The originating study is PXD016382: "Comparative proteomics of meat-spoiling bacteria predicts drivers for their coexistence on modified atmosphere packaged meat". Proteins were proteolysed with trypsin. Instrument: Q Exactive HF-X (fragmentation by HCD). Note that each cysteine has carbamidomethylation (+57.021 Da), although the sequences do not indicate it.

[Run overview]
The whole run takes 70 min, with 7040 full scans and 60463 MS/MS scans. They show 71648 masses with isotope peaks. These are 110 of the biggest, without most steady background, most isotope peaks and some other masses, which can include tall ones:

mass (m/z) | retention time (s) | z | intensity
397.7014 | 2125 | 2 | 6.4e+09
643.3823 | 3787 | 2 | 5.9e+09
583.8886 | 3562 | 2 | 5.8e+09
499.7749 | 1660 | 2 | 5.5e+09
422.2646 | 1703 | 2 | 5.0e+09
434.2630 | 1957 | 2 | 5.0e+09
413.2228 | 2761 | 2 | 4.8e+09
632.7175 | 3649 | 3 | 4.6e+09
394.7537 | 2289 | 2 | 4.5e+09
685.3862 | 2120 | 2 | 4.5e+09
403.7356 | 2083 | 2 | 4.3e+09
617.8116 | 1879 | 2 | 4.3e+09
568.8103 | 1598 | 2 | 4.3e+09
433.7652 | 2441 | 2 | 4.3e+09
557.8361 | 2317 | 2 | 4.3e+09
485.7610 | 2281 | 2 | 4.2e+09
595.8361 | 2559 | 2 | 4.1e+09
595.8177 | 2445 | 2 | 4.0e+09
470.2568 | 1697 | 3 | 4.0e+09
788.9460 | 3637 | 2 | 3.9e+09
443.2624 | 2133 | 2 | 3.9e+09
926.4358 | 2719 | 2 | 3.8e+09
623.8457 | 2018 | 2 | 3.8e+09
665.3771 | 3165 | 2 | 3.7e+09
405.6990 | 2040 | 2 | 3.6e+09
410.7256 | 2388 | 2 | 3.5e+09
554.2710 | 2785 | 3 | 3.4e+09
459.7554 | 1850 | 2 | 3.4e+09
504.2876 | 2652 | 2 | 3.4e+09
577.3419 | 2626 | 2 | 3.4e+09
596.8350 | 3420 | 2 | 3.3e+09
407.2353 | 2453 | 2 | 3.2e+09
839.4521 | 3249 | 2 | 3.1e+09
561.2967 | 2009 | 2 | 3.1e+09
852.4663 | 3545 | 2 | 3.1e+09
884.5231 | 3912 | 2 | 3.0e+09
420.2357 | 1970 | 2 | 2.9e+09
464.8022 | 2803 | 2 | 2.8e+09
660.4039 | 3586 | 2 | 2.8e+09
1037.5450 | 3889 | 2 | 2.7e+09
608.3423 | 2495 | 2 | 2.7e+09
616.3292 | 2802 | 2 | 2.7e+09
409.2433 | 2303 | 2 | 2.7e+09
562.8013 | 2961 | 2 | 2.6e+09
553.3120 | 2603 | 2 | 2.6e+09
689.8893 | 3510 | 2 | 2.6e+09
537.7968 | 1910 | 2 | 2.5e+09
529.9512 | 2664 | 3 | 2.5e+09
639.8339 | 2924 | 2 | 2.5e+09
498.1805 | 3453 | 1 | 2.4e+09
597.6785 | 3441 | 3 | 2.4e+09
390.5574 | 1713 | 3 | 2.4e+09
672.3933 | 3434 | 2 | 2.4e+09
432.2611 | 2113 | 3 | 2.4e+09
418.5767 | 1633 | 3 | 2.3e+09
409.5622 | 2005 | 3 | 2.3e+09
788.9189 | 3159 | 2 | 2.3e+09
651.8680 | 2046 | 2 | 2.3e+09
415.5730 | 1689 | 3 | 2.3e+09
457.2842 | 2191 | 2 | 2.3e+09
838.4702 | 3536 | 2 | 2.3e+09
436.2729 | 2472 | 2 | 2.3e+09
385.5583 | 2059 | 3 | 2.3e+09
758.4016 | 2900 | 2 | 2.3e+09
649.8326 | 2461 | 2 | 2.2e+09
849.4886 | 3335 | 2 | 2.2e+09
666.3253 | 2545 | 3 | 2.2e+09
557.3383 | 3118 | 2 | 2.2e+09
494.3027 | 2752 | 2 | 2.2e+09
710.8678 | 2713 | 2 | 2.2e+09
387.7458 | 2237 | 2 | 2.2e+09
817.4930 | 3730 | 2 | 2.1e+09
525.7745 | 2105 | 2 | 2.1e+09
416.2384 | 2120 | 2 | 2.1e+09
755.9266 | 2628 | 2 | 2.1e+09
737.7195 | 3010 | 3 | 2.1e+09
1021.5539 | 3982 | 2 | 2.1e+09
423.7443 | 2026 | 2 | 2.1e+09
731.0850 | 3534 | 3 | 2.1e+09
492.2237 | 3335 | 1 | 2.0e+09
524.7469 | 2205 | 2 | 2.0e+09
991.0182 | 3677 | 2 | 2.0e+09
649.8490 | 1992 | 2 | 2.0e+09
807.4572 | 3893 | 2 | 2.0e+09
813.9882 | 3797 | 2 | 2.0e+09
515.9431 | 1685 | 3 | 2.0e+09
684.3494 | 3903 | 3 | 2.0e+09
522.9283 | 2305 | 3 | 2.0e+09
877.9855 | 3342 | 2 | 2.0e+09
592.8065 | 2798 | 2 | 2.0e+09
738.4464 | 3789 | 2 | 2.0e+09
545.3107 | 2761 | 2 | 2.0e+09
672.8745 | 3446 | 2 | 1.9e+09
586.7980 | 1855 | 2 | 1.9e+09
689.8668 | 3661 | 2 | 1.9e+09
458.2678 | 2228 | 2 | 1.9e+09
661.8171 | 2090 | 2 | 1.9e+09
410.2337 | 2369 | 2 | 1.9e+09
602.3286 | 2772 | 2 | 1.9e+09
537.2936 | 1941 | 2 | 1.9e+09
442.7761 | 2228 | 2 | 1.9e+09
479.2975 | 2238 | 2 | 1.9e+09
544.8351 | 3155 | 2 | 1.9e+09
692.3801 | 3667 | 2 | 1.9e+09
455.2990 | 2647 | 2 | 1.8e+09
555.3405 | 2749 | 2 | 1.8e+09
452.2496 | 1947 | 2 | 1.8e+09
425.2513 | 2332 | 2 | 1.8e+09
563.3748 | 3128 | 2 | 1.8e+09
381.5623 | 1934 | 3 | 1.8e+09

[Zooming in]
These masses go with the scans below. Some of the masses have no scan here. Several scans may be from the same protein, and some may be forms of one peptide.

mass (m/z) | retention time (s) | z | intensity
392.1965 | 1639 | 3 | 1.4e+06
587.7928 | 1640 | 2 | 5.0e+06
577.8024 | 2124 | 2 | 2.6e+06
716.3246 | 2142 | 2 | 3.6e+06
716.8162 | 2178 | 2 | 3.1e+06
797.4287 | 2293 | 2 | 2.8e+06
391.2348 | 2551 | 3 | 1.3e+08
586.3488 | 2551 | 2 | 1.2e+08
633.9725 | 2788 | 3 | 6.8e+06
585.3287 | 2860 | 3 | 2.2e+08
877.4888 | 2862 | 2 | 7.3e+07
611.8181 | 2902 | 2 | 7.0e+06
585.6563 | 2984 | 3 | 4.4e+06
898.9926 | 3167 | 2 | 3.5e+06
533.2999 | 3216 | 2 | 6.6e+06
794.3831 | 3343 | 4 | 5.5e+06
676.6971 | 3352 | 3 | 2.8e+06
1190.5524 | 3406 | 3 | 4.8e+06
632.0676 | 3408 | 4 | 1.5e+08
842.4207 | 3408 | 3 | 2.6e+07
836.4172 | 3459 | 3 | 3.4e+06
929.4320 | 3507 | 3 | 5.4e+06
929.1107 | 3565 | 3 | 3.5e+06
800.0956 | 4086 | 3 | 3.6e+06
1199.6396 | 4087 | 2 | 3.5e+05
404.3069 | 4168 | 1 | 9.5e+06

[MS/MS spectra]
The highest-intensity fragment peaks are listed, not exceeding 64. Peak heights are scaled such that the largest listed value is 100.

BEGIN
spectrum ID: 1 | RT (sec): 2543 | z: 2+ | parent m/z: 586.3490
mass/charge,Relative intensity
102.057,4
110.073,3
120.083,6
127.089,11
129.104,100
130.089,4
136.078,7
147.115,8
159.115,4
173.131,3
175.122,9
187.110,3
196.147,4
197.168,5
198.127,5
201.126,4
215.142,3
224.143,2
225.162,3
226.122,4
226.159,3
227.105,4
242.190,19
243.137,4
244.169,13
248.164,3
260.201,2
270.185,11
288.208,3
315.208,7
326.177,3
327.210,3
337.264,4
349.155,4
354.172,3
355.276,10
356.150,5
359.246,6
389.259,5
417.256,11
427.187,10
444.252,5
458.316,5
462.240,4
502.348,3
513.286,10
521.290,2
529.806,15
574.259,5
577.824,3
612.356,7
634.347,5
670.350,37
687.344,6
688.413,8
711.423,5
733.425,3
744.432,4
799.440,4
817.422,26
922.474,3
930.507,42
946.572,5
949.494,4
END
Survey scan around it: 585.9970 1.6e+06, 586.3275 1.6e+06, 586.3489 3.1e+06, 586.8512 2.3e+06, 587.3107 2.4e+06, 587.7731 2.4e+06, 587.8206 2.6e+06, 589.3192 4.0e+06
Peptide candidates:
  IKLFPEEAPK (confidence 99%)
From: Peptidyl-prolyl cis-trans isomerase (BTBSAS_220004, A0A1D2LSK3)
Assignments: 102.057 [imm(E)]; 120.083 [imm(F)]; 129.104 [y1-H2O]; 130.089 [y1-NH3]; 147.115 [y1]; 225.162 [b2-NH3]; 226.159 [y2-H2O]; 227.105 [internal PE]; 242.190 [b2]; 244.169 [y2]; 315.208 [y3]; 337.264 [b3-H2O]; 355.276 [b3]; 356.150 [internal PEE]; 389.259 [internal KLF]; 427.187 [internal PEEA]; 444.252 [y4]; 502.348 [b4]; 521.290 [y9-NH3²⁺]; 529.806 [y9²⁺]; 670.350 [y6]; 711.423 [b6-NH3]; 817.422 [y7]; 930.507 [y8]

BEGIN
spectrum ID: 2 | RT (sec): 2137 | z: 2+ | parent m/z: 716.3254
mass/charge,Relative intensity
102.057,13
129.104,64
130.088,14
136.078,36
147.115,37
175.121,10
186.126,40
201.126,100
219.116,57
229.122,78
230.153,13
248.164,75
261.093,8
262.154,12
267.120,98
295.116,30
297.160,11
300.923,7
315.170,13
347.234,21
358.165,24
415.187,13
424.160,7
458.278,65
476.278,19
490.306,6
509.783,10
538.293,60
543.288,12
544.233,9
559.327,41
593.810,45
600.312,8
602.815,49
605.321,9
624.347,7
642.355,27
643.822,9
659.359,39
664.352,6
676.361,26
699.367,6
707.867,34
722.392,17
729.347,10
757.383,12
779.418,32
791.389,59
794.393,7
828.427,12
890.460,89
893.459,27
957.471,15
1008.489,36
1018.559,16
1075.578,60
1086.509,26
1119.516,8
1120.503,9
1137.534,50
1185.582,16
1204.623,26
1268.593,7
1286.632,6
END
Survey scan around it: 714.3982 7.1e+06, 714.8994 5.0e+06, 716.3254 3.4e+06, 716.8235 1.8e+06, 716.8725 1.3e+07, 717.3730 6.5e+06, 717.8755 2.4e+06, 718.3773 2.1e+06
Peptide candidates:
  YMEDNGYTPVSR (confidence 99%)
From: Putative disulfide oxidoreductase YuzD (BTBSAS_220036, A0A2X0S6Z3)
Assignments: 102.057 [imm(E)]; 136.078 [imm(Y)]; 175.121 [y1]; 262.154 [y2]; 267.120 [a2]; 295.116 [b2]; 424.160 [b3]; 458.278 [y4]; 559.327 [y5]; 722.392 [y6]; 779.418 [y7]; 893.459 [y8]; 1008.489 [y9]; 1119.516 [y10-H2O]; 1120.503 [y10-NH3]; 1137.534 [y10]
Apparently also in the isolation window: DLEGKVDAEEVTK [z=2] - 147.115 [y1]; 229.122 [b2]; 248.164 [y2]; 347.234 [y3]; 358.165 [b3]; 415.187 [b4]; 476.278 [y4]; 543.288 [b5]; 605.321 [y5]; 642.355 [b6]; 676.361 [y6]; 757.383 [b7]; 791.389 [y7]; 828.427 [b8]; 890.460 [y8]; 957.471 [b9]; 1018.559 [y9]; 1075.578 [y10]; 1086.509 [b10]; 1185.582 [b11]; 1204.623 [y11]; 1286.632 [b12]

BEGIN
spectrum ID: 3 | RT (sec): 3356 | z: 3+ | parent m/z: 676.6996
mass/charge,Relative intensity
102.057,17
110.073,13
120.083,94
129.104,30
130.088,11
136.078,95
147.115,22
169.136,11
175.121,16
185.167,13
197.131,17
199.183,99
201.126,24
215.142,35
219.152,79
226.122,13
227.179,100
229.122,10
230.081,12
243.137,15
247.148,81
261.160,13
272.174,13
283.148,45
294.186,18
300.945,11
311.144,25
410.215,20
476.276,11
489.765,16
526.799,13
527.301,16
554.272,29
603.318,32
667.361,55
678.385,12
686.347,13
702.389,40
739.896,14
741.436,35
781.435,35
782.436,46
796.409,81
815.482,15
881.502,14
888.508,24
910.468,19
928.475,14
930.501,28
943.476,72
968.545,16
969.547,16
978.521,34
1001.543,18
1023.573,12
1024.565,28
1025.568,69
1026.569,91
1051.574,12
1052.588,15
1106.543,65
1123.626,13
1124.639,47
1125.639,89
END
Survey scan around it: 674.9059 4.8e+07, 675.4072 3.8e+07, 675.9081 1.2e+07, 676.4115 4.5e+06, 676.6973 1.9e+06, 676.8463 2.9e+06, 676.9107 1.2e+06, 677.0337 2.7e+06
Peptide candidates:
  EIADKEIEVADLVNDLNK (confidence 90%)
From: Uncharacterized protein (CNY62_00695, A0A1D2LUL0)
Assignments: 102.057 [a1]; 129.104 [y1-H2O]; 130.088 [y1-NH3]; 147.115 [y1]; 215.142 [a2]; 243.137 [b2]; 261.160 [y2]; 603.318 [y5]; 686.347 [b6]; 702.389 [y6]; 815.482 [y7]; 910.468 [b8-H2O]; 928.475 [b8]; 930.501 [y8]; 1001.543 [y9]

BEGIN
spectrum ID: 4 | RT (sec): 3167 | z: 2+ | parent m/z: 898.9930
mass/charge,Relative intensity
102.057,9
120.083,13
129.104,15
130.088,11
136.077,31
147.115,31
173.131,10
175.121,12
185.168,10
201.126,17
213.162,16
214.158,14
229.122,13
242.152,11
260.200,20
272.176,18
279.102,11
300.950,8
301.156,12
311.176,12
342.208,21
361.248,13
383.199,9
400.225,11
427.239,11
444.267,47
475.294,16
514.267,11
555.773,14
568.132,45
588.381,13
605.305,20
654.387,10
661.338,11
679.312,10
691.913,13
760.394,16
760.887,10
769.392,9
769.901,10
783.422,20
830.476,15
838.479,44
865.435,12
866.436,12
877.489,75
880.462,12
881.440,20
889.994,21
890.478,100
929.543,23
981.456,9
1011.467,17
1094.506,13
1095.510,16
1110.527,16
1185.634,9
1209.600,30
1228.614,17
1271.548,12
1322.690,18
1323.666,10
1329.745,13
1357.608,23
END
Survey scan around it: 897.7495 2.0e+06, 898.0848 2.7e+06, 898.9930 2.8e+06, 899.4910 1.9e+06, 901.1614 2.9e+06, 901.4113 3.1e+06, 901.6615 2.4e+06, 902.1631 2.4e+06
Peptide candidates:
  [Carbamyl]-GAQDRPVEDVVINTIK (confidence 55%)
From: Peptidyl-prolyl cis-trans isomerase (BTBSAS_220004, A0A1D2LSK3), if the peptide is right
Assignments: 102.057 [imm(E)]; 129.104 [y1-H2O]; 130.088 [y1-NH3]; 147.115 [y1]; 260.200 [y2]; 361.248 [y3]; 475.294 [y4]; 555.773 [b10²⁺]; 588.381 [y5]; 605.305 [b11²⁺]; 691.913 [y12²⁺]; 760.394 [b14-H2O²⁺]; 760.887 [b14-NH3²⁺]; 769.392 [b14²⁺]; 769.901 [b14²⁺ 13C]; 889.994 [p-H2O²⁺]; 890.478 [p-NH3²⁺]; 1011.467 [b9]; 1110.527 [b10]; 1209.600 [b11]; 1322.690 [b12]

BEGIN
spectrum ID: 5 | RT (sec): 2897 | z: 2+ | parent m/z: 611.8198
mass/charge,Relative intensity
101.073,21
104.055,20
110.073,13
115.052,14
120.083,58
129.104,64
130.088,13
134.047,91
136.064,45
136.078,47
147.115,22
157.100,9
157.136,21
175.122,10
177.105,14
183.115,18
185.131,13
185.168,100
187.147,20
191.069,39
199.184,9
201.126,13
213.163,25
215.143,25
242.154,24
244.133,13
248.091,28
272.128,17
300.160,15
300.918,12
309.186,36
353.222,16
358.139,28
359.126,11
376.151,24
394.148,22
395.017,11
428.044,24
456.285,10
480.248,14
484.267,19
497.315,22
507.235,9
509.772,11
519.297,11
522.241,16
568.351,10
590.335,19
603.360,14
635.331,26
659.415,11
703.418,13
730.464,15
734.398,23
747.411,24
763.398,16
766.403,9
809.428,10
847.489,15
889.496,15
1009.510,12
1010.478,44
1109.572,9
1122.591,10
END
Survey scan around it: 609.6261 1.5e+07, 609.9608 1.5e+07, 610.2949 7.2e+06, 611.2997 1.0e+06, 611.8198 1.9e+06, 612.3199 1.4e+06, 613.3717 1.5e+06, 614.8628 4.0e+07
Peptide candidates:
  VIKDFMLQGGD (confidence 99%)
From: Peptidyl-prolyl cis-trans isomerase (BTBSAS_220004, A0A1D2LSK3)
Assignments: 101.073 [imm(Q)]; 104.055 [imm(M)]; 120.083 [imm(F)]; 134.047 [y1]; 185.168 [a2]; 191.069 [y2]; 213.163 [b2]; 248.091 [y3]; 358.139 [y4-H2O]; 359.126 [y4-NH3]; 376.151 [y4]; 394.148 [internal DFM]; 456.285 [b4]; 507.235 [internal DFML]; 603.360 [b5]; 734.398 [b6]; 847.489 [b7]; 1010.478 [y9]

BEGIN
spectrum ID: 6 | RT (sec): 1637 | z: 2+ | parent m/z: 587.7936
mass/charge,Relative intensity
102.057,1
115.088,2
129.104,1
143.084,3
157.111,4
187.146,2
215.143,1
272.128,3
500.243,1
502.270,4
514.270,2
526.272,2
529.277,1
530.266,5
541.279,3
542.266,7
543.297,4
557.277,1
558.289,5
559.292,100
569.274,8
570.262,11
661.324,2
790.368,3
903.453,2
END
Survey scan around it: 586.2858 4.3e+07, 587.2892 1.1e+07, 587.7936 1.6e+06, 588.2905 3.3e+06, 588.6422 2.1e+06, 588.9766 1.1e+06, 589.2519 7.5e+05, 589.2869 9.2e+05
Peptide candidates:
  AAEIEAQADEK (confidence 90%)
From: Uncharacterized protein (CNY62_00695, A0A1D2LUL0)
Assignments: 102.057 [imm(E)]; 115.088 [a2]; 129.104 [y1-H2O]; 143.084 [b2]; 272.128 [b3]; 661.324 [y6]; 790.368 [y7]; 903.453 [y8]

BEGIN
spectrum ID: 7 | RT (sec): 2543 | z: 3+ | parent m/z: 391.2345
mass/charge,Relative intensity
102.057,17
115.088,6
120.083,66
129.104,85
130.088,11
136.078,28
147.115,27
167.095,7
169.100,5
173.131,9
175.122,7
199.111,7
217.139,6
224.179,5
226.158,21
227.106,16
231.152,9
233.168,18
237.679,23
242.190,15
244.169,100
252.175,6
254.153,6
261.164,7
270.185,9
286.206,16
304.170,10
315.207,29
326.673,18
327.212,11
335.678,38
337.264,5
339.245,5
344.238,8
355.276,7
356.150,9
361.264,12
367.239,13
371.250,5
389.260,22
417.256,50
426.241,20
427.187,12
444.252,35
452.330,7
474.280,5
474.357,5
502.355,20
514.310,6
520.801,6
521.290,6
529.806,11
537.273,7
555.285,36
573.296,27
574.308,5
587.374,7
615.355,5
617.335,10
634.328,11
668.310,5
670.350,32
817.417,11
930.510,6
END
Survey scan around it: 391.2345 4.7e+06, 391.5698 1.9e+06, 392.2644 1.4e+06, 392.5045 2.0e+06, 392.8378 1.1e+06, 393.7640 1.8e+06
The same neutral mass as scan 1, at another charge and at about the same time. Shared peaks include scan 1's y1, y2, y3, y4, y6, y7, y8 and y9²⁺.
Peptide candidates:
  IKLFPEEAPK (confidence 99%)
From: Peptidyl-prolyl cis-trans isomerase (BTBSAS_220004, A0A1D2LSK3)
Assignments: 102.057 [imm(E)]; 120.083 [imm(F)]; 129.104 [y1-H2O]; 130.088 [y1-NH3]; 147.115 [y1]; 169.100 [internal AP]; 199.111 [internal PE-CO]; 224.179 [b2-H2O]; 226.158 [y2-H2O]; 227.106 [internal PE]; 233.168 [internal LF-CO]; 242.190 [b2]; 244.169 [y2]; 261.164 [internal LF]; 315.207 [y3]; 326.673 [y6-H2O²⁺]; 335.678 [y6²⁺]; 337.264 [b3-H2O]; 355.276 [b3]; 356.150 [internal PEE]; 389.260 [internal KLF]; 426.241 [y4-H2O]; 427.187 [internal PEEA]; 444.252 [y4]; 520.801 [y9-H2O²⁺]; 521.290 [y9-NH3²⁺]; 529.806 [y9²⁺]; 555.285 [y5-H2O]; 573.296 [y5]; 670.350 [y6]; 817.417 [y7]; 930.510 [y8]

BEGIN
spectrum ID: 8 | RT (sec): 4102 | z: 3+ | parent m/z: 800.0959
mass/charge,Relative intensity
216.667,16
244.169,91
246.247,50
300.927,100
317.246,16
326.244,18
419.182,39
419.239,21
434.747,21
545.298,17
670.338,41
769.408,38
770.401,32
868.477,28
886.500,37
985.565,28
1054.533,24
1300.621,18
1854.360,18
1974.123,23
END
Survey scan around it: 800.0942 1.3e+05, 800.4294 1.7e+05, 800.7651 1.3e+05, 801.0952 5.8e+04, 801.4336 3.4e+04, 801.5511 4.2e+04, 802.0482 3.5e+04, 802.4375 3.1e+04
Peptide candidates:
  HTVFGQVVEGMDLVDLISDVPK (confidence 90%)
From: Peptidyl-prolyl cis-trans isomerase (BTBSAS_220004, A0A1D2LSK3)
Assignments: 244.169 [y2]; 434.747 [y8-H2O²⁺]; 545.298 [y5]; 670.338 [b6]; 769.408 [b7]; 868.477 [b8]; 886.500 [y8]; 985.565 [y9]; 1054.533 [b10]; 1300.621 [b12]

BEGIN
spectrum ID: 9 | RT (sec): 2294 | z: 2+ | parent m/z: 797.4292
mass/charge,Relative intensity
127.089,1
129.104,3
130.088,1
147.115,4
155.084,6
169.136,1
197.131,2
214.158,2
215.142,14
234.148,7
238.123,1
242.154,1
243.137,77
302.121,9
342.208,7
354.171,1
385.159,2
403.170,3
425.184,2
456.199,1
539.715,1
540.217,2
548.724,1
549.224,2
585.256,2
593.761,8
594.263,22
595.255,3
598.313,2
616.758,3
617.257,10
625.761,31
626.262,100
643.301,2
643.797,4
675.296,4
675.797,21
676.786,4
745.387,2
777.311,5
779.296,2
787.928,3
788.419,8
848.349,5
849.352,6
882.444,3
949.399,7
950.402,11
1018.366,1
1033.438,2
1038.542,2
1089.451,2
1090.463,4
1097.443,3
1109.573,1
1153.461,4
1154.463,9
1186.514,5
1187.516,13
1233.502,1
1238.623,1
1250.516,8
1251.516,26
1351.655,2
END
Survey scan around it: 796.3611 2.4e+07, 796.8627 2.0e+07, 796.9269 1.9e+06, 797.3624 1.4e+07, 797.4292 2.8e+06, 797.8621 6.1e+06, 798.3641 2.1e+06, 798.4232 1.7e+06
Peptide candidates: none found

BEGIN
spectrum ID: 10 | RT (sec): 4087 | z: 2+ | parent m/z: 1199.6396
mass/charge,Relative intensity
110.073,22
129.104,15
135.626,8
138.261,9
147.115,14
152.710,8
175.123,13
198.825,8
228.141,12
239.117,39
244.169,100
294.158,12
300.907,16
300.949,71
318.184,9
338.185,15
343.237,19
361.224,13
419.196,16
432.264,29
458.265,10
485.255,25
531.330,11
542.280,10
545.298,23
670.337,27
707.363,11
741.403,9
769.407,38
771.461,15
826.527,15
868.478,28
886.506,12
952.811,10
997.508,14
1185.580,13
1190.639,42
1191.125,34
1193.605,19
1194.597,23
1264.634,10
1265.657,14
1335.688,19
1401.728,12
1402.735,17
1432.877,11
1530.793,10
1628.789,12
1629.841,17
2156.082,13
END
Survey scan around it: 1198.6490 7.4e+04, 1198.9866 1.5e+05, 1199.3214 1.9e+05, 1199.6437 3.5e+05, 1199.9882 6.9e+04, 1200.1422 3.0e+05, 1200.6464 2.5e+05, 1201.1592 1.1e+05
The same neutral mass as scan 8, at another charge and at about the same time. Shared peaks include that scan's b6, b7, b8, y2, y5 and y8.
Peptide candidates:
  HTVFGQVVEGMDLVDLISDVPK (confidence 99%)
From: Peptidyl-prolyl cis-trans isomerase (BTBSAS_220004, A0A1D2LSK3)
Assignments: 110.073 [imm(H)]; 129.104 [y1-H2O]; 147.115 [y1]; 239.117 [b2]; 244.169 [y2]; 338.185 [b3]; 343.237 [y3]; 458.265 [y4]; 485.255 [b4]; 542.280 [b5]; 545.298 [y5]; 670.337 [b6]; 707.363 [b13²⁺]; 769.407 [b7]; 771.461 [y7]; 868.478 [b8]; 886.506 [y8]; 997.508 [b9]; 1185.580 [b11]; 1190.639 [p-H2O²⁺]; 1191.125 [p-NH3²⁺]; 1401.728 [y13]; 1402.735 [y13 13C]; 1530.793 [y14]; 1629.841 [y15]

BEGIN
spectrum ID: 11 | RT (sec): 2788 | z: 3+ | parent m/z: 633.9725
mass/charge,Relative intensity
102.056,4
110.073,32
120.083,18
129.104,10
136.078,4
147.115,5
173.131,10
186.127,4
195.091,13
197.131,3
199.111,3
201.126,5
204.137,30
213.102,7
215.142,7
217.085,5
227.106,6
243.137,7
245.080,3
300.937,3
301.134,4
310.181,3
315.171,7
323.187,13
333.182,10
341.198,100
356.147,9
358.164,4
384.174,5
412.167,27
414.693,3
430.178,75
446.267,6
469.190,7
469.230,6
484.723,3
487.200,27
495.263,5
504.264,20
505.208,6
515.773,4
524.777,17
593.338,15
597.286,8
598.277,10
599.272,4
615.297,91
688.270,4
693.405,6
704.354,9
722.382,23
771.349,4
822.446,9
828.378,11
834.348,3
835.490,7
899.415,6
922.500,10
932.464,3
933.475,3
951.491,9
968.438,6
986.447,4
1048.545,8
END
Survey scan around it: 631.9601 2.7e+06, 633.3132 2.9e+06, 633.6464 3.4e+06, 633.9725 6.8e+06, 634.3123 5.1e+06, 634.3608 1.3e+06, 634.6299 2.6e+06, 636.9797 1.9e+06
Peptide candidates:
  QM[Oxidation]KDADFPEEVVNAYK (confidence 90%)
From: Peptidyl-prolyl cis-trans isomerase (BTBSAS_220004, A0A1D2LSK3)
Assignments: 102.056 [imm(E)]; 120.083 [imm(F)]; 129.104 [y1-H2O]; 136.078 [imm(Y)]; 147.115 [y1]; 310.181 [y2]; 495.263 [y4]; 515.773 [y9-H2O²⁺]; 524.777 [y9²⁺]; 688.270 [b6-NH3]; 693.405 [y6]; 822.446 [y7]; 933.475 [y8-H2O]; 951.491 [y8]; 1048.545 [y9]

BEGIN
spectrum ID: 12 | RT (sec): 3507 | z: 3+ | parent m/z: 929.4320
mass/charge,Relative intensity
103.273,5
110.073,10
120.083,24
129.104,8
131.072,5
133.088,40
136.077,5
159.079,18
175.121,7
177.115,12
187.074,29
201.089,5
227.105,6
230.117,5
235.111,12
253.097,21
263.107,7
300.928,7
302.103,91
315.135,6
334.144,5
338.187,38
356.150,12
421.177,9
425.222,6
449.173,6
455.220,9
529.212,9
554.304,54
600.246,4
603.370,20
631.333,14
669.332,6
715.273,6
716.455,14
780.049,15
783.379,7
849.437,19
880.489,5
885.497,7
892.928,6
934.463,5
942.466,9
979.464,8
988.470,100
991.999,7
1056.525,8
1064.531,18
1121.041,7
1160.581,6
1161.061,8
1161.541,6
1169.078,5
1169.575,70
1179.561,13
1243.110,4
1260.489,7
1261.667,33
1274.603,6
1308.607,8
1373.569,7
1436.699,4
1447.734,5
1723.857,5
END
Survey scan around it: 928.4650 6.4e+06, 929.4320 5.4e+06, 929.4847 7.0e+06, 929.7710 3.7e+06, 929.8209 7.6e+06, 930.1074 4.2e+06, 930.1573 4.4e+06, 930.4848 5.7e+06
Peptide candidates:
  DADFPEEVVNAYKEN[Deamidated]GGTPWLDYR (confidence 99%)
From: Peptidyl-prolyl cis-trans isomerase (BTBSAS_220004, A0A1D2LSK3)
Assignments: 120.083 [imm(F)]; 136.077 [imm(Y)]; 159.079 [a2]; 175.121 [y1]; 187.074 [b2]; 227.105 [internal PE]; 235.111 [internal AY]; 263.107 [internal DF]; 302.103 [b3]; 334.144 [internal ADF]; 338.187 [y2]; 356.150 [internal PEE]; 421.177 [a4]; 425.222 [y6²⁺]; 449.173 [b4]; 455.220 [internal PEEV]; 849.437 [y6]; 892.928 [y15²⁺]; 942.466 [y16²⁺]; 991.999 [y17²⁺]; 1056.525 [y18²⁺]; 1064.531 [y9]; 1121.041 [y19²⁺]; 1161.061 [y20-NH3²⁺]; 1161.541 [y10-H2O]; 1169.575 [y20²⁺]; 1179.561 [y10]; 1243.110 [y21²⁺]; 1308.607 [y11]; 1436.699 [y12]

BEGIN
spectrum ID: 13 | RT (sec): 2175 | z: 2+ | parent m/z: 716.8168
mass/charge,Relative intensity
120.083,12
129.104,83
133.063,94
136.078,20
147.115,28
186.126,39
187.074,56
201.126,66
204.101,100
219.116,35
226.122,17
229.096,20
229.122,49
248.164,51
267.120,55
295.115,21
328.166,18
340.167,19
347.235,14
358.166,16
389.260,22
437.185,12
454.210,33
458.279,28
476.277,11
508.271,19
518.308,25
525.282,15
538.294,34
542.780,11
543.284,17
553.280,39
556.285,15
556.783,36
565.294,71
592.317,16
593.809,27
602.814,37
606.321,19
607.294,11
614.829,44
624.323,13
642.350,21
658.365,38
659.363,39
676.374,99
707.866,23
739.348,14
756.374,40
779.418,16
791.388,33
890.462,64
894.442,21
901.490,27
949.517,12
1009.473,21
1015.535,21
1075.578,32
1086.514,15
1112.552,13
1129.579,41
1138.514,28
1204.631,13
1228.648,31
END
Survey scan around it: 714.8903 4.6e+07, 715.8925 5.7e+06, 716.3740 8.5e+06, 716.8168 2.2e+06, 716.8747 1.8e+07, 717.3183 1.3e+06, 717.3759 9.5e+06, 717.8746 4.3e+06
Against scan 2, the neutral mass is about 0.98 Da heavier. Recurring here: scan 2's b2, y4 and y7. Moved by the same mass: scan 2's y8 to 894.442, y9 to 1009.473, y10 to 1138.514.
Peptide candidates:
  YMEDN[Deamidated]GYTPVSR (confidence 85%)
From: Putative disulfide oxidoreductase YuzD (BTBSAS_220036, A0A2X0S6Z3)
Assignments: 136.078 [imm(Y)]; 267.120 [a2]; 295.115 [b2]; 458.279 [y4]; 779.418 [y7]; 894.442 [y8]; 1009.473 [y9]; 1138.514 [y10]

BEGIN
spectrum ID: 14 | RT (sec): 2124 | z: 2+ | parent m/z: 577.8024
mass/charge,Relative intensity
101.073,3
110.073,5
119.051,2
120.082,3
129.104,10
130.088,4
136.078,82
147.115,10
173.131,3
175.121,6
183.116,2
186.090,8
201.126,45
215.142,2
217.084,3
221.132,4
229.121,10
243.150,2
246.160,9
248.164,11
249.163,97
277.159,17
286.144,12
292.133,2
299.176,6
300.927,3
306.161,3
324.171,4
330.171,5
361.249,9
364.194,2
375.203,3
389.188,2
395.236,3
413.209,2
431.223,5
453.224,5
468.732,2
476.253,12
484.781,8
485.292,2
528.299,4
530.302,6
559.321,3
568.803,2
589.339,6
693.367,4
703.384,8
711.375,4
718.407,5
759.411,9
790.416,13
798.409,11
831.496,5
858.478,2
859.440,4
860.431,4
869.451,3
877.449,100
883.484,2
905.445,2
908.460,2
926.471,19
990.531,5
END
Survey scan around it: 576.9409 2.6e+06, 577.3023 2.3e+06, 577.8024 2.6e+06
Peptide candidates:
  YISSNLTEAR isolated at M+1 (confidence 90%)
From: 5-bromo-4-chloroindolyl phosphate hydrolysis protein (BTBSAS_110110, A0A291BZH7)
Assignments: 136.078 [imm(Y)]; 173.131 [internal IS-CO]; 175.121 [y1]; 183.116 [internal IS-H2O]; 201.126 [internal IS]; 215.142 [internal LT]; 246.160 [y2]; 249.163 [a2]; 277.159 [b2]; 364.194 [b3]; 375.203 [y3]; 476.253 [y4]; 589.339 [y5]; 703.384 [y6]; 790.416 [y7]; 859.440 [y8-H2O]; 860.431 [y8-NH3]; 877.449 [y8]; 990.531 [y9]
Apparently also in the isolation window: DLGASSTQTFK [z=2] - 147.115 [y1]; 229.121 [b2]; 286.144 [b3]; 395.236 [y3]; 711.375 [y6]; 798.409 [y7]; 869.451 [y8]; 926.471 [y9]

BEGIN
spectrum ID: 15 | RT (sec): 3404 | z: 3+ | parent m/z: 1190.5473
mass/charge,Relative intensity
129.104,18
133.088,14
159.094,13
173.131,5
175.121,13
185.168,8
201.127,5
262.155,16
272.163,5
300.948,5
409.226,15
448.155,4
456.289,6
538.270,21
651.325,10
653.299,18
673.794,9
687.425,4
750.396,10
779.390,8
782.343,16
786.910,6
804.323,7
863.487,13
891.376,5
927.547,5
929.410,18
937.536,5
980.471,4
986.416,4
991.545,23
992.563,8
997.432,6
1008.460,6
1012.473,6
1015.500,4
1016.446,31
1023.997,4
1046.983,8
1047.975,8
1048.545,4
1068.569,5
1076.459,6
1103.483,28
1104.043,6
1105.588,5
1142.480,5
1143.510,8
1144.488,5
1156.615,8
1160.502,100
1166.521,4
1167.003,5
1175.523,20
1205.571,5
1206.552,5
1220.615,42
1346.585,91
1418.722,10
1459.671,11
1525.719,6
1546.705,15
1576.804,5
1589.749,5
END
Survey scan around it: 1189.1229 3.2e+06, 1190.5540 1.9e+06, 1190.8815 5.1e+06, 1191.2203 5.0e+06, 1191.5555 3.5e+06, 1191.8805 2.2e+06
Peptide candidates:
  VIKDFM[Oxidation]LQGGDPTGTGM[Oxidation]GGESIWGSSFEDEFSR (confidence 99%)
From: Peptidyl-prolyl cis-trans isomerase (BTBSAS_220004, A0A1D2LSK3)
Assignments: 159.094 [imm(W)]; 173.131 [internal SI-CO]; 175.121 [y1]; 185.168 [a2]; 201.127 [internal SI]; 262.155 [y2]; 409.226 [y3]; 456.289 [b4]; 538.270 [y4]; 653.299 [y5]; 673.794 [y11²⁺]; 750.396 [b6]; 782.343 [y6]; 863.487 [b7]; 927.547 [b8-CH4SO]; 929.410 [y7]; 991.545 [b8]; 997.432 [y18²⁺]; 1012.473 [b20²⁺]; 1016.446 [y8]; 1046.983 [b21-H2O²⁺]; 1076.459 [y20²⁺]; 1103.483 [y9]; 1105.588 [b10]; 1143.510 [y22-CH4SO²⁺]; 1156.615 [b11-CH4SO]; 1160.502 [y10]; 1166.521 [y22-H2O²⁺]; 1167.003 [y22-NH3²⁺]; 1175.523 [y22²⁺]; 1205.571 [b23²⁺]; 1220.615 [b11]; 1346.585 [y11]; 1418.722 [b13]; 1459.671 [y12]; 1546.705 [y13]; 1576.804 [b15]

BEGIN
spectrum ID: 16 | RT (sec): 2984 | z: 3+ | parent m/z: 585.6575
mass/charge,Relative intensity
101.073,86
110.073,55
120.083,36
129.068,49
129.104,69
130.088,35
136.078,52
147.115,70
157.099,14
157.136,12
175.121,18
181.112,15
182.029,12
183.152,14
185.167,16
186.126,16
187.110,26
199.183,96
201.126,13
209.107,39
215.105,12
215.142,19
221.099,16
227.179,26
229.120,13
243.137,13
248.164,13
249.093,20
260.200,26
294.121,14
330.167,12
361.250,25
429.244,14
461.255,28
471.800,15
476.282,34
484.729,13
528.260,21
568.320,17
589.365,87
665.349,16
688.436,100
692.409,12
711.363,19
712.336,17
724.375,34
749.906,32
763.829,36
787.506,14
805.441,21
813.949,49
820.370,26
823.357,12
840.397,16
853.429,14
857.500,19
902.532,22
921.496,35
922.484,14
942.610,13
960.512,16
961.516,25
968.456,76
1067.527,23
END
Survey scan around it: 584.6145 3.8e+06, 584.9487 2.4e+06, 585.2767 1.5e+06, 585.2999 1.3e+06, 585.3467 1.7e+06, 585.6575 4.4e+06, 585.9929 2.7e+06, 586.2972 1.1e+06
Peptide candidates:
  GAQDRPVEDVVIN[Deamidated]TIK (confidence 99%)
From: Peptidyl-prolyl cis-trans isomerase (BTBSAS_220004, A0A1D2LSK3)
Assignments: 101.073 [a2]; 129.068 [b2]; 129.104 [y1-H2O]; 130.088 [y1-NH3]; 147.115 [y1]; 187.110 [internal DV-CO]; 201.126 [internal VE-CO]; 215.105 [internal DV]; 215.142 [internal TI]; 229.120 [internal VE]; 260.200 [y2]; 361.250 [y3]; 429.244 [internal VIN[Deamidated]T]; 476.282 [y4]; 484.729 [b9²⁺]; 528.260 [b5]; 589.365 [y5]; 688.436 [y6]; 692.409 [y12²⁺]; 787.506 [y7]; 805.441 [y14-NH3²⁺]; 813.949 [y14²⁺]; 853.429 [b8]; 902.532 [y8]; 968.456 [b9]; 1067.527 [b10]

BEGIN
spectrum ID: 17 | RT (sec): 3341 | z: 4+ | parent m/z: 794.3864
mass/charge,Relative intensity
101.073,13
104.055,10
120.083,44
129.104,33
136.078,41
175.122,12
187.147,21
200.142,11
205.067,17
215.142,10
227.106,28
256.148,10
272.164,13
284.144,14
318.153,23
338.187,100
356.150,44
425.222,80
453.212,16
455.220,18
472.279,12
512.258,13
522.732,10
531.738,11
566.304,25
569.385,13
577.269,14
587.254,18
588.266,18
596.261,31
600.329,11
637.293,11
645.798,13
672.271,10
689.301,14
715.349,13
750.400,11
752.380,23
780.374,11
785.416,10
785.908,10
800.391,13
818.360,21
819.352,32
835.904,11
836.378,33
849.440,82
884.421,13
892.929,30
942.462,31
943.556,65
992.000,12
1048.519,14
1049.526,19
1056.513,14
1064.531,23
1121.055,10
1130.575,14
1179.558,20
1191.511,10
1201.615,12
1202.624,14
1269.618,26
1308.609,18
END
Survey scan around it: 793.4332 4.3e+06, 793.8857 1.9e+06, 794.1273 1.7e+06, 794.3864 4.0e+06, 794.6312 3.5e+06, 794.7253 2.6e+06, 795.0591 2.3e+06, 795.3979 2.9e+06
Peptide candidates:
  QMKDADFPEEVVNAYKEN[Deamidated]GGTPWLDYR isolated at M+1 (confidence 90%)
From: Peptidyl-prolyl cis-trans isomerase (BTBSAS_220004, A0A1D2LSK3)
Assignments: 101.073 [a1]; 104.055 [imm(M)]; 120.083 [imm(F)]; 136.078 [imm(Y)]; 175.122 [y1]; 227.106 [y3²⁺]; 256.148 [internal PW-CO]; 284.144 [internal PW]; 338.187 [y2]; 356.150 [internal PEE]; 425.222 [y6²⁺]; 453.212 [y3]; 455.220 [internal PEEV]; 512.258 [internal PWLD]; 522.732 [b9-H2O²⁺]; 531.738 [b9²⁺]; 566.304 [y4]; 587.254 [b10-H2O²⁺]; 596.261 [b10²⁺]; 637.293 [b11-NH3²⁺]; 645.798 [b11²⁺]; 672.271 [b6-NH3]; 689.301 [b6]; 752.380 [y5]; 800.391 [y13²⁺]; 818.360 [b7-H2O]; 819.352 [b7-NH3]; 835.904 [y14²⁺]; 836.378 [b7]; 849.440 [y6]; 884.421 [y15-NH3²⁺]; 892.929 [y15²⁺]; 942.462 [y16²⁺]; 992.000 [y17²⁺]; 1056.513 [y18²⁺]; 1064.531 [y9]; 1121.055 [y19²⁺]; 1179.558 [y10]; 1191.511 [b10]; 1308.609 [y11]

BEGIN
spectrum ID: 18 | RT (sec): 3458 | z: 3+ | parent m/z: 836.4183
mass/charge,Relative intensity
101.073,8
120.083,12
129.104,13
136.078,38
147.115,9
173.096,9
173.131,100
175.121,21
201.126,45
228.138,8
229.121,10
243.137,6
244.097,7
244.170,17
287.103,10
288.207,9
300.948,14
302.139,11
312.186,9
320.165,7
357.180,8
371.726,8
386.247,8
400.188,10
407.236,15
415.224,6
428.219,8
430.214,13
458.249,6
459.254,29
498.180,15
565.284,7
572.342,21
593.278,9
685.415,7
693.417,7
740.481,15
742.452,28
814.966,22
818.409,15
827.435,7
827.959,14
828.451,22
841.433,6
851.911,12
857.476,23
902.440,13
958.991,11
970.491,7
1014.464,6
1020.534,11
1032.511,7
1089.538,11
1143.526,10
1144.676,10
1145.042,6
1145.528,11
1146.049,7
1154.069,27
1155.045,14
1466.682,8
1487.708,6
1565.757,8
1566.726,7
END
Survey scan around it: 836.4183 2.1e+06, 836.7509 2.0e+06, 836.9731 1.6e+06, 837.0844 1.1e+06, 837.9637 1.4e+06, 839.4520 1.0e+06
Peptide candidates:
  TVENFLTHVEN[Ammonia-loss]GYYDGLIFHR (confidence 70%)
From: Peptidyl-prolyl cis-trans isomerase (BTBSAS_220004, A0A1D2LSK3), if the peptide is right
Assignments: 120.083 [imm(F)]; 136.078 [imm(Y)]; 173.131 [a2]; 175.121 [y1]; 201.126 [b2]; 229.121 [internal VE]; 244.097 [internal EN]; 312.186 [y2]; 371.726 [y6²⁺]; 459.254 [y3]; 572.342 [y4]; 685.415 [y5]; 742.452 [y6]; 851.911 [y14²⁺]; 857.476 [y7]; 902.440 [y15²⁺]; 958.991 [y16²⁺]; 1020.534 [y8]; 1032.511 [y17²⁺]; 1089.538 [y18²⁺]; 1145.042 [y19-H2O²⁺]; 1145.528 [y19-NH3²⁺]; 1154.069 [y19²⁺]; 1466.682 [y12]; 1487.708 [b13]; 1565.757 [y13]

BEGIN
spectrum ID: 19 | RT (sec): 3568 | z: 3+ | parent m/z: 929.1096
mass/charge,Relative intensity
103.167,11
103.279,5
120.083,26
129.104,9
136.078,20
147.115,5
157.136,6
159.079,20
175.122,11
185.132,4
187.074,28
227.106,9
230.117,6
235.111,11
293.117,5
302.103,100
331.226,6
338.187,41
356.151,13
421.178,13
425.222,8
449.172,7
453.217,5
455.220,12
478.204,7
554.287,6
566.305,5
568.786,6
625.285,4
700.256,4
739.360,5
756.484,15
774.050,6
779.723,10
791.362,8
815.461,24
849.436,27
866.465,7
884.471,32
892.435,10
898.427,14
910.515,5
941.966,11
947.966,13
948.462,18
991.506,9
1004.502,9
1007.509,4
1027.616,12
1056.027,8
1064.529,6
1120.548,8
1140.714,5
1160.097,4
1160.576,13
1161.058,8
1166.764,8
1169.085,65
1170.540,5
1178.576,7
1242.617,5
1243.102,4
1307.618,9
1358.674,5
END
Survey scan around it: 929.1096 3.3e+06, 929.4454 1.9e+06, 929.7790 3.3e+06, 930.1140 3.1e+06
Compared with scan 12, this peptide measures about 0.97 Da lighter. The peaks in common include that scan's b2, b3, b4, y1, y2, y6, y6²⁺ and y9. Shifted by that mass, divided by the ion's charge: that scan's y10 to 1178.576, y11 to 1307.618, y15²⁺ to 892.435, y16²⁺ to 941.966, y17²⁺ to 991.506.
Peptide candidates:
  DADFPEEVVNAYKENGGTPWLDYR (confidence 99%)
From: Peptidyl-prolyl cis-trans isomerase (BTBSAS_220004, A0A1D2LSK3)
Assignments: 120.083 [imm(F)]; 136.078 [imm(Y)]; 159.079 [a2]; 175.122 [y1]; 187.074 [b2]; 227.106 [internal PE]; 235.111 [internal AY]; 302.103 [b3]; 338.187 [y2]; 356.151 [internal PEE]; 421.178 [a4]; 425.222 [y6²⁺]; 449.172 [b4]; 453.217 [y3]; 455.220 [internal PEEV]; 554.287 [internal PEEVV]; 566.305 [y4]; 849.436 [y6]; 892.435 [y15²⁺]; 941.966 [y16²⁺]; 991.506 [y17²⁺]; 1007.509 [y8]; 1056.027 [y18²⁺]; 1064.529 [y9]; 1120.548 [y19²⁺]; 1169.085 [y20²⁺]; 1178.576 [y10]; 1242.617 [y21²⁺]; 1307.618 [y11]

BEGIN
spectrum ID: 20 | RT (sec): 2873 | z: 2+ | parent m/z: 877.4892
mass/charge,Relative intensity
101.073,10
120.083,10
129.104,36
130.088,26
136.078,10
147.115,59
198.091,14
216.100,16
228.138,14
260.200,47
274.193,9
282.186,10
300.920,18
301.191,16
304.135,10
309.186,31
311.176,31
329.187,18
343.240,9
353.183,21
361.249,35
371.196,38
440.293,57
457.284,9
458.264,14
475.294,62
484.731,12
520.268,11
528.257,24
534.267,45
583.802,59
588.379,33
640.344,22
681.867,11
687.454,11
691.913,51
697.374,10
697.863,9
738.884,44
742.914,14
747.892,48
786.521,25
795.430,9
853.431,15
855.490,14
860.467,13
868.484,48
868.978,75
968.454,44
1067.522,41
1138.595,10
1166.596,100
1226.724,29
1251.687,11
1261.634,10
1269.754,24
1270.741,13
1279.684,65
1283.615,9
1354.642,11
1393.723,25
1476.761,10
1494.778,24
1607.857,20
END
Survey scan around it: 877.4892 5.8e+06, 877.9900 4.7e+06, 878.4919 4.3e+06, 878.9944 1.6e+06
Relative to scan 16, the neutral mass is about 0.99 Da lighter. Shared peaks include that scan's b5, b8, b9, b9²⁺, b10, y1, y2 and y3. Shifted by that mass, divided by the ion's charge: that scan's y4 to 475.294, y5 to 588.379, y6 to 687.454, y7 to 786.521, y12²⁺ to 691.913.
Peptide candidates:
  GAQDRPVEDVVINTIK (confidence 99%)
From: Peptidyl-prolyl cis-trans isomerase (BTBSAS_220004, A0A1D2LSK3)
Assignments: 101.073 [a2]; 129.104 [y1-H2O]; 130.088 [y1-NH3]; 147.115 [y1]; 198.091 [internal NT-H2O]; 216.100 [internal NT]; 228.138 [internal IN]; 260.200 [y2]; 311.176 [internal INT-H2O]; 329.187 [internal INT]; 343.240 [y3-H2O]; 361.249 [y3]; 457.284 [y4-H2O]; 458.264 [y4-NH3]; 475.294 [y4]; 484.731 [b9²⁺]; 528.257 [b5]; 534.267 [b10²⁺]; 583.802 [b11²⁺]; 588.379 [y5]; 640.344 [b12²⁺]; 687.454 [y6]; 691.913 [y12²⁺]; 697.374 [b13²⁺]; 738.884 [b14-H2O²⁺]; 747.892 [b14²⁺]; 786.521 [y7]; 795.430 [b15-H2O²⁺]; 853.431 [b8]; 868.484 [p-H2O²⁺]; 868.978 [p-NH3²⁺]; 968.454 [b9]; 1067.522 [b10]; 1138.595 [a11]; 1166.596 [b11]; 1226.724 [y11]; 1251.687 [a12]; 1279.684 [b12]; 1393.723 [b13]; 1476.761 [b14-H2O]; 1494.778 [b14]; 1607.857 [b15]

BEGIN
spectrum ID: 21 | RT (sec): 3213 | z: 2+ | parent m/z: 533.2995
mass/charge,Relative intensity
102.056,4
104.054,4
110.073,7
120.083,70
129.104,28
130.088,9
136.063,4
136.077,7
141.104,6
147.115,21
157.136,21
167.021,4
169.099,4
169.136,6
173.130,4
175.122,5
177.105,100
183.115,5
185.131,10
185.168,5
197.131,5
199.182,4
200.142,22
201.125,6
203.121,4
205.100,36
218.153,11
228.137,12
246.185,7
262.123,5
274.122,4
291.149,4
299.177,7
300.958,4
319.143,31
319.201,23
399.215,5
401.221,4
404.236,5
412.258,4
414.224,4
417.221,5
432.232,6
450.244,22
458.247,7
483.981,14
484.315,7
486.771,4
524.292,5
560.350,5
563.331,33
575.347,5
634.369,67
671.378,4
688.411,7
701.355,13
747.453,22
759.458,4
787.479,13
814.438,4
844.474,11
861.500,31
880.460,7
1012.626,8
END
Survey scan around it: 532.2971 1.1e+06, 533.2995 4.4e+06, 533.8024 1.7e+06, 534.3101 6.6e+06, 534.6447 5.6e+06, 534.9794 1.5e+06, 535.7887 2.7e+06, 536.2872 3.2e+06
Peptide candidates:
  GFNLALMTAK (confidence 99%)
From: hydroxyethylthiazole kinase (BTBSAS_10272, A0A2X0RWJ1)
Assignments: 104.054 [imm(M)]; 120.083 [imm(F)]; 129.104 [y1-H2O]; 130.088 [y1-NH3]; 147.115 [y1]; 157.136 [internal LA-CO]; 177.105 [a2]; 185.131 [internal LA]; 200.142 [y2-H2O]; 201.125 [y2-NH3]; 205.100 [b2]; 218.153 [y2]; 228.137 [internal NL]; 262.123 [internal FN]; 291.149 [a3]; 299.177 [internal NLA]; 319.143 [b3]; 319.201 [y3]; 404.236 [a4]; 414.224 [b4-H2O]; 417.221 [internal ALMT]; 432.232 [b4]; 450.244 [y4]; 524.292 [p-H2O²⁺]; 563.331 [y5]; 634.369 [y6]; 747.453 [y7]; 844.474 [y8-NH3]; 861.500 [y8]

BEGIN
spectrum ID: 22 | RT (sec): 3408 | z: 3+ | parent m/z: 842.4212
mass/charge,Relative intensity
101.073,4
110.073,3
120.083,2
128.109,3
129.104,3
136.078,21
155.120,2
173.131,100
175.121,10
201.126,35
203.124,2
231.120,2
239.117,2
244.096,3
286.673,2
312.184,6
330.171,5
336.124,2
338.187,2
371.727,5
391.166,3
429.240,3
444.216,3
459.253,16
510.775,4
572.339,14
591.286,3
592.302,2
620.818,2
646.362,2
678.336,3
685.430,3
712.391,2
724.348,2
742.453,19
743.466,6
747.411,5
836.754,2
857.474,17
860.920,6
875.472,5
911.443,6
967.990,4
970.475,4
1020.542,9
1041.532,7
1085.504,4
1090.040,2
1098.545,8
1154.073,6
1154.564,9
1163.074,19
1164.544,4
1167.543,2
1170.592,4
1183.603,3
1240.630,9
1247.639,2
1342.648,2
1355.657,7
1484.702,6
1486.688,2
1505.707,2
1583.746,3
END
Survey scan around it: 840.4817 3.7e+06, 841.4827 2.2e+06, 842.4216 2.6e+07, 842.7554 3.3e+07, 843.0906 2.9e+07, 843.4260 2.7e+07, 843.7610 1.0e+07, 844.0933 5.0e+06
Peptide candidates:
  TVENFLTHVEN[Deamidated]GYYDGLIFHR (confidence 99%)
From: Peptidyl-prolyl cis-trans isomerase (BTBSAS_220004, A0A1D2LSK3)
Assignments: 110.073 [imm(H)]; 120.083 [imm(F)]; 136.078 [imm(Y)]; 173.131 [a2]; 175.121 [y1]; 201.126 [b2]; 239.117 [internal TH]; 244.096 [internal EN]; 286.673 [y4²⁺]; 312.184 [y2]; 330.171 [b3]; 336.124 [internal N[Deamidated]GY]; 338.187 [internal THV]; 371.727 [y6²⁺]; 391.166 [internal ENF]; 429.240 [y7²⁺]; 444.216 [b4]; 459.253 [y3]; 510.775 [y8²⁺]; 572.339 [y4]; 591.286 [b5]; 592.302 [y9²⁺]; 620.818 [y10²⁺]; 678.336 [y11²⁺]; 685.430 [y5]; 742.453 [y6]; 857.474 [y7]; 860.920 [y14²⁺]; 911.443 [y15²⁺]; 967.990 [y16²⁺]; 1020.542 [y8]; 1090.040 [y18-NH3²⁺]; 1098.545 [y18²⁺]; 1154.564 [y19-NH3²⁺]; 1163.074 [y19²⁺]; 1170.592 [b10]; 1183.603 [y9]; 1240.630 [y10]; 1342.648 [b12]; 1355.657 [y11]; 1484.702 [y12]; 1505.707 [b13]

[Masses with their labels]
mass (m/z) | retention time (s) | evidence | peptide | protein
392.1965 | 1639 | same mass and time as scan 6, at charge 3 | AAEIEAQADEK | Uncharacterized protein (A0A1D2LUL0)
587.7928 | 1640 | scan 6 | AAEIEAQADEK | Uncharacterized protein (A0A1D2LUL0)
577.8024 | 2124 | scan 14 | YISSNLTEAR isolated at M+1 | 5-bromo-4-chloroindolyl phosphate hydrolysis protein (A0A291BZH7)
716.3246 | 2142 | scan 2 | YMEDNGYTPVSR | Putative disulfide oxidoreductase YuzD (A0A2X0S6Z3)
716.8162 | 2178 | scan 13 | YMEDN[Deamidated]GYTPVSR | Putative disulfide oxidoreductase YuzD (A0A2X0S6Z3)
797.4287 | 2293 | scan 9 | no label | -
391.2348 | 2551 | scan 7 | IKLFPEEAPK | Peptidyl-prolyl cis-trans isomerase (A0A1D2LSK3)
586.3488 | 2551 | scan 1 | IKLFPEEAPK | Peptidyl-prolyl cis-trans isomerase (A0A1D2LSK3)
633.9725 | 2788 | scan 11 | QM[Oxidation]KDADFPEEVVNAYK | Peptidyl-prolyl cis-trans isomerase (A0A1D2LSK3)
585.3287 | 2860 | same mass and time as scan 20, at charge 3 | GAQDRPVEDVVINTIK | Peptidyl-prolyl cis-trans isomerase (A0A1D2LSK3)
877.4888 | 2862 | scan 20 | GAQDRPVEDVVINTIK | Peptidyl-prolyl cis-trans isomerase (A0A1D2LSK3)
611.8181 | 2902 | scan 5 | VIKDFMLQGGD | Peptidyl-prolyl cis-trans isomerase (A0A1D2LSK3)
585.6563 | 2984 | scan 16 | GAQDRPVEDVVIN[Deamidated]TIK | Peptidyl-prolyl cis-trans isomerase (A0A1D2LSK3)
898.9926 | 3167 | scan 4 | [Carbamyl]-GAQDRPVEDVVINTIK (uncertain) | Peptidyl-prolyl cis-trans isomerase (A0A1D2LSK3), if the peptide is right
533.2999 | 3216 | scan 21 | GFNLALMTAK | hydroxyethylthiazole kinase (A0A2X0RWJ1)
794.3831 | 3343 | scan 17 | QMKDADFPEEVVNAYKEN[Deamidated]GGTPWLDYR isolated at M+1 | Peptidyl-prolyl cis-trans isomerase (A0A1D2LSK3)
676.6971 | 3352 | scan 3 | EIADKEIEVADLVNDLNK | Uncharacterized protein (A0A1D2LUL0)
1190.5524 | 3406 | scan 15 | VIKDFM[Oxidation]LQGGDPTGTGM[Oxidation]GGESIWGSSFEDEFSR | Peptidyl-prolyl cis-trans isomerase (A0A1D2LSK3)
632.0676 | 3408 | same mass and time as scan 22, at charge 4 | TVENFLTHVEN[Deamidated]GYYDGLIFHR | Peptidyl-prolyl cis-trans isomerase (A0A1D2LSK3)
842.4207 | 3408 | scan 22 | TVENFLTHVEN[Deamidated]GYYDGLIFHR | Peptidyl-prolyl cis-trans isomerase (A0A1D2LSK3)
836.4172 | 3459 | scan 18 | TVENFLTHVEN[Ammonia-loss]GYYDGLIFHR (uncertain) | Peptidyl-prolyl cis-trans isomerase (A0A1D2LSK3), if the peptide is right
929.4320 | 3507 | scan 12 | DADFPEEVVNAYKEN[Deamidated]GGTPWLDYR | Peptidyl-prolyl cis-trans isomerase (A0A1D2LSK3)
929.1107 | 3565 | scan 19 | DADFPEEVVNAYKENGGTPWLDYR | Peptidyl-prolyl cis-trans isomerase (A0A1D2LSK3)
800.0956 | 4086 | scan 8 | HTVFGQVVEGMDLVDLISDVPK | Peptidyl-prolyl cis-trans isomerase (A0A1D2LSK3)
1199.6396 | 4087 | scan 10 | HTVFGQVVEGMDLVDLISDVPK | Peptidyl-prolyl cis-trans isomerase (A0A1D2LSK3)
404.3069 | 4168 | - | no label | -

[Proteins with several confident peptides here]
- Scans 1, 5, 7, 8, 10, 11, 12, 15, 16, 17, 19, 20 and 22: 9 peptides of Peptidyl-prolyl cis-trans isomerase (BTBSAS_220004, A0A1D2LSK3). These scans cover residues 28-91 and 129-193 of its 196 residues. Scans 4 and 18 may belong here too.
- Scans 3 and 6: 2 peptides of Uncharacterized protein (CNY62_00695, A0A1D2LUL0). These scans cover residues 41-58 and 64-74 of its 177 residues.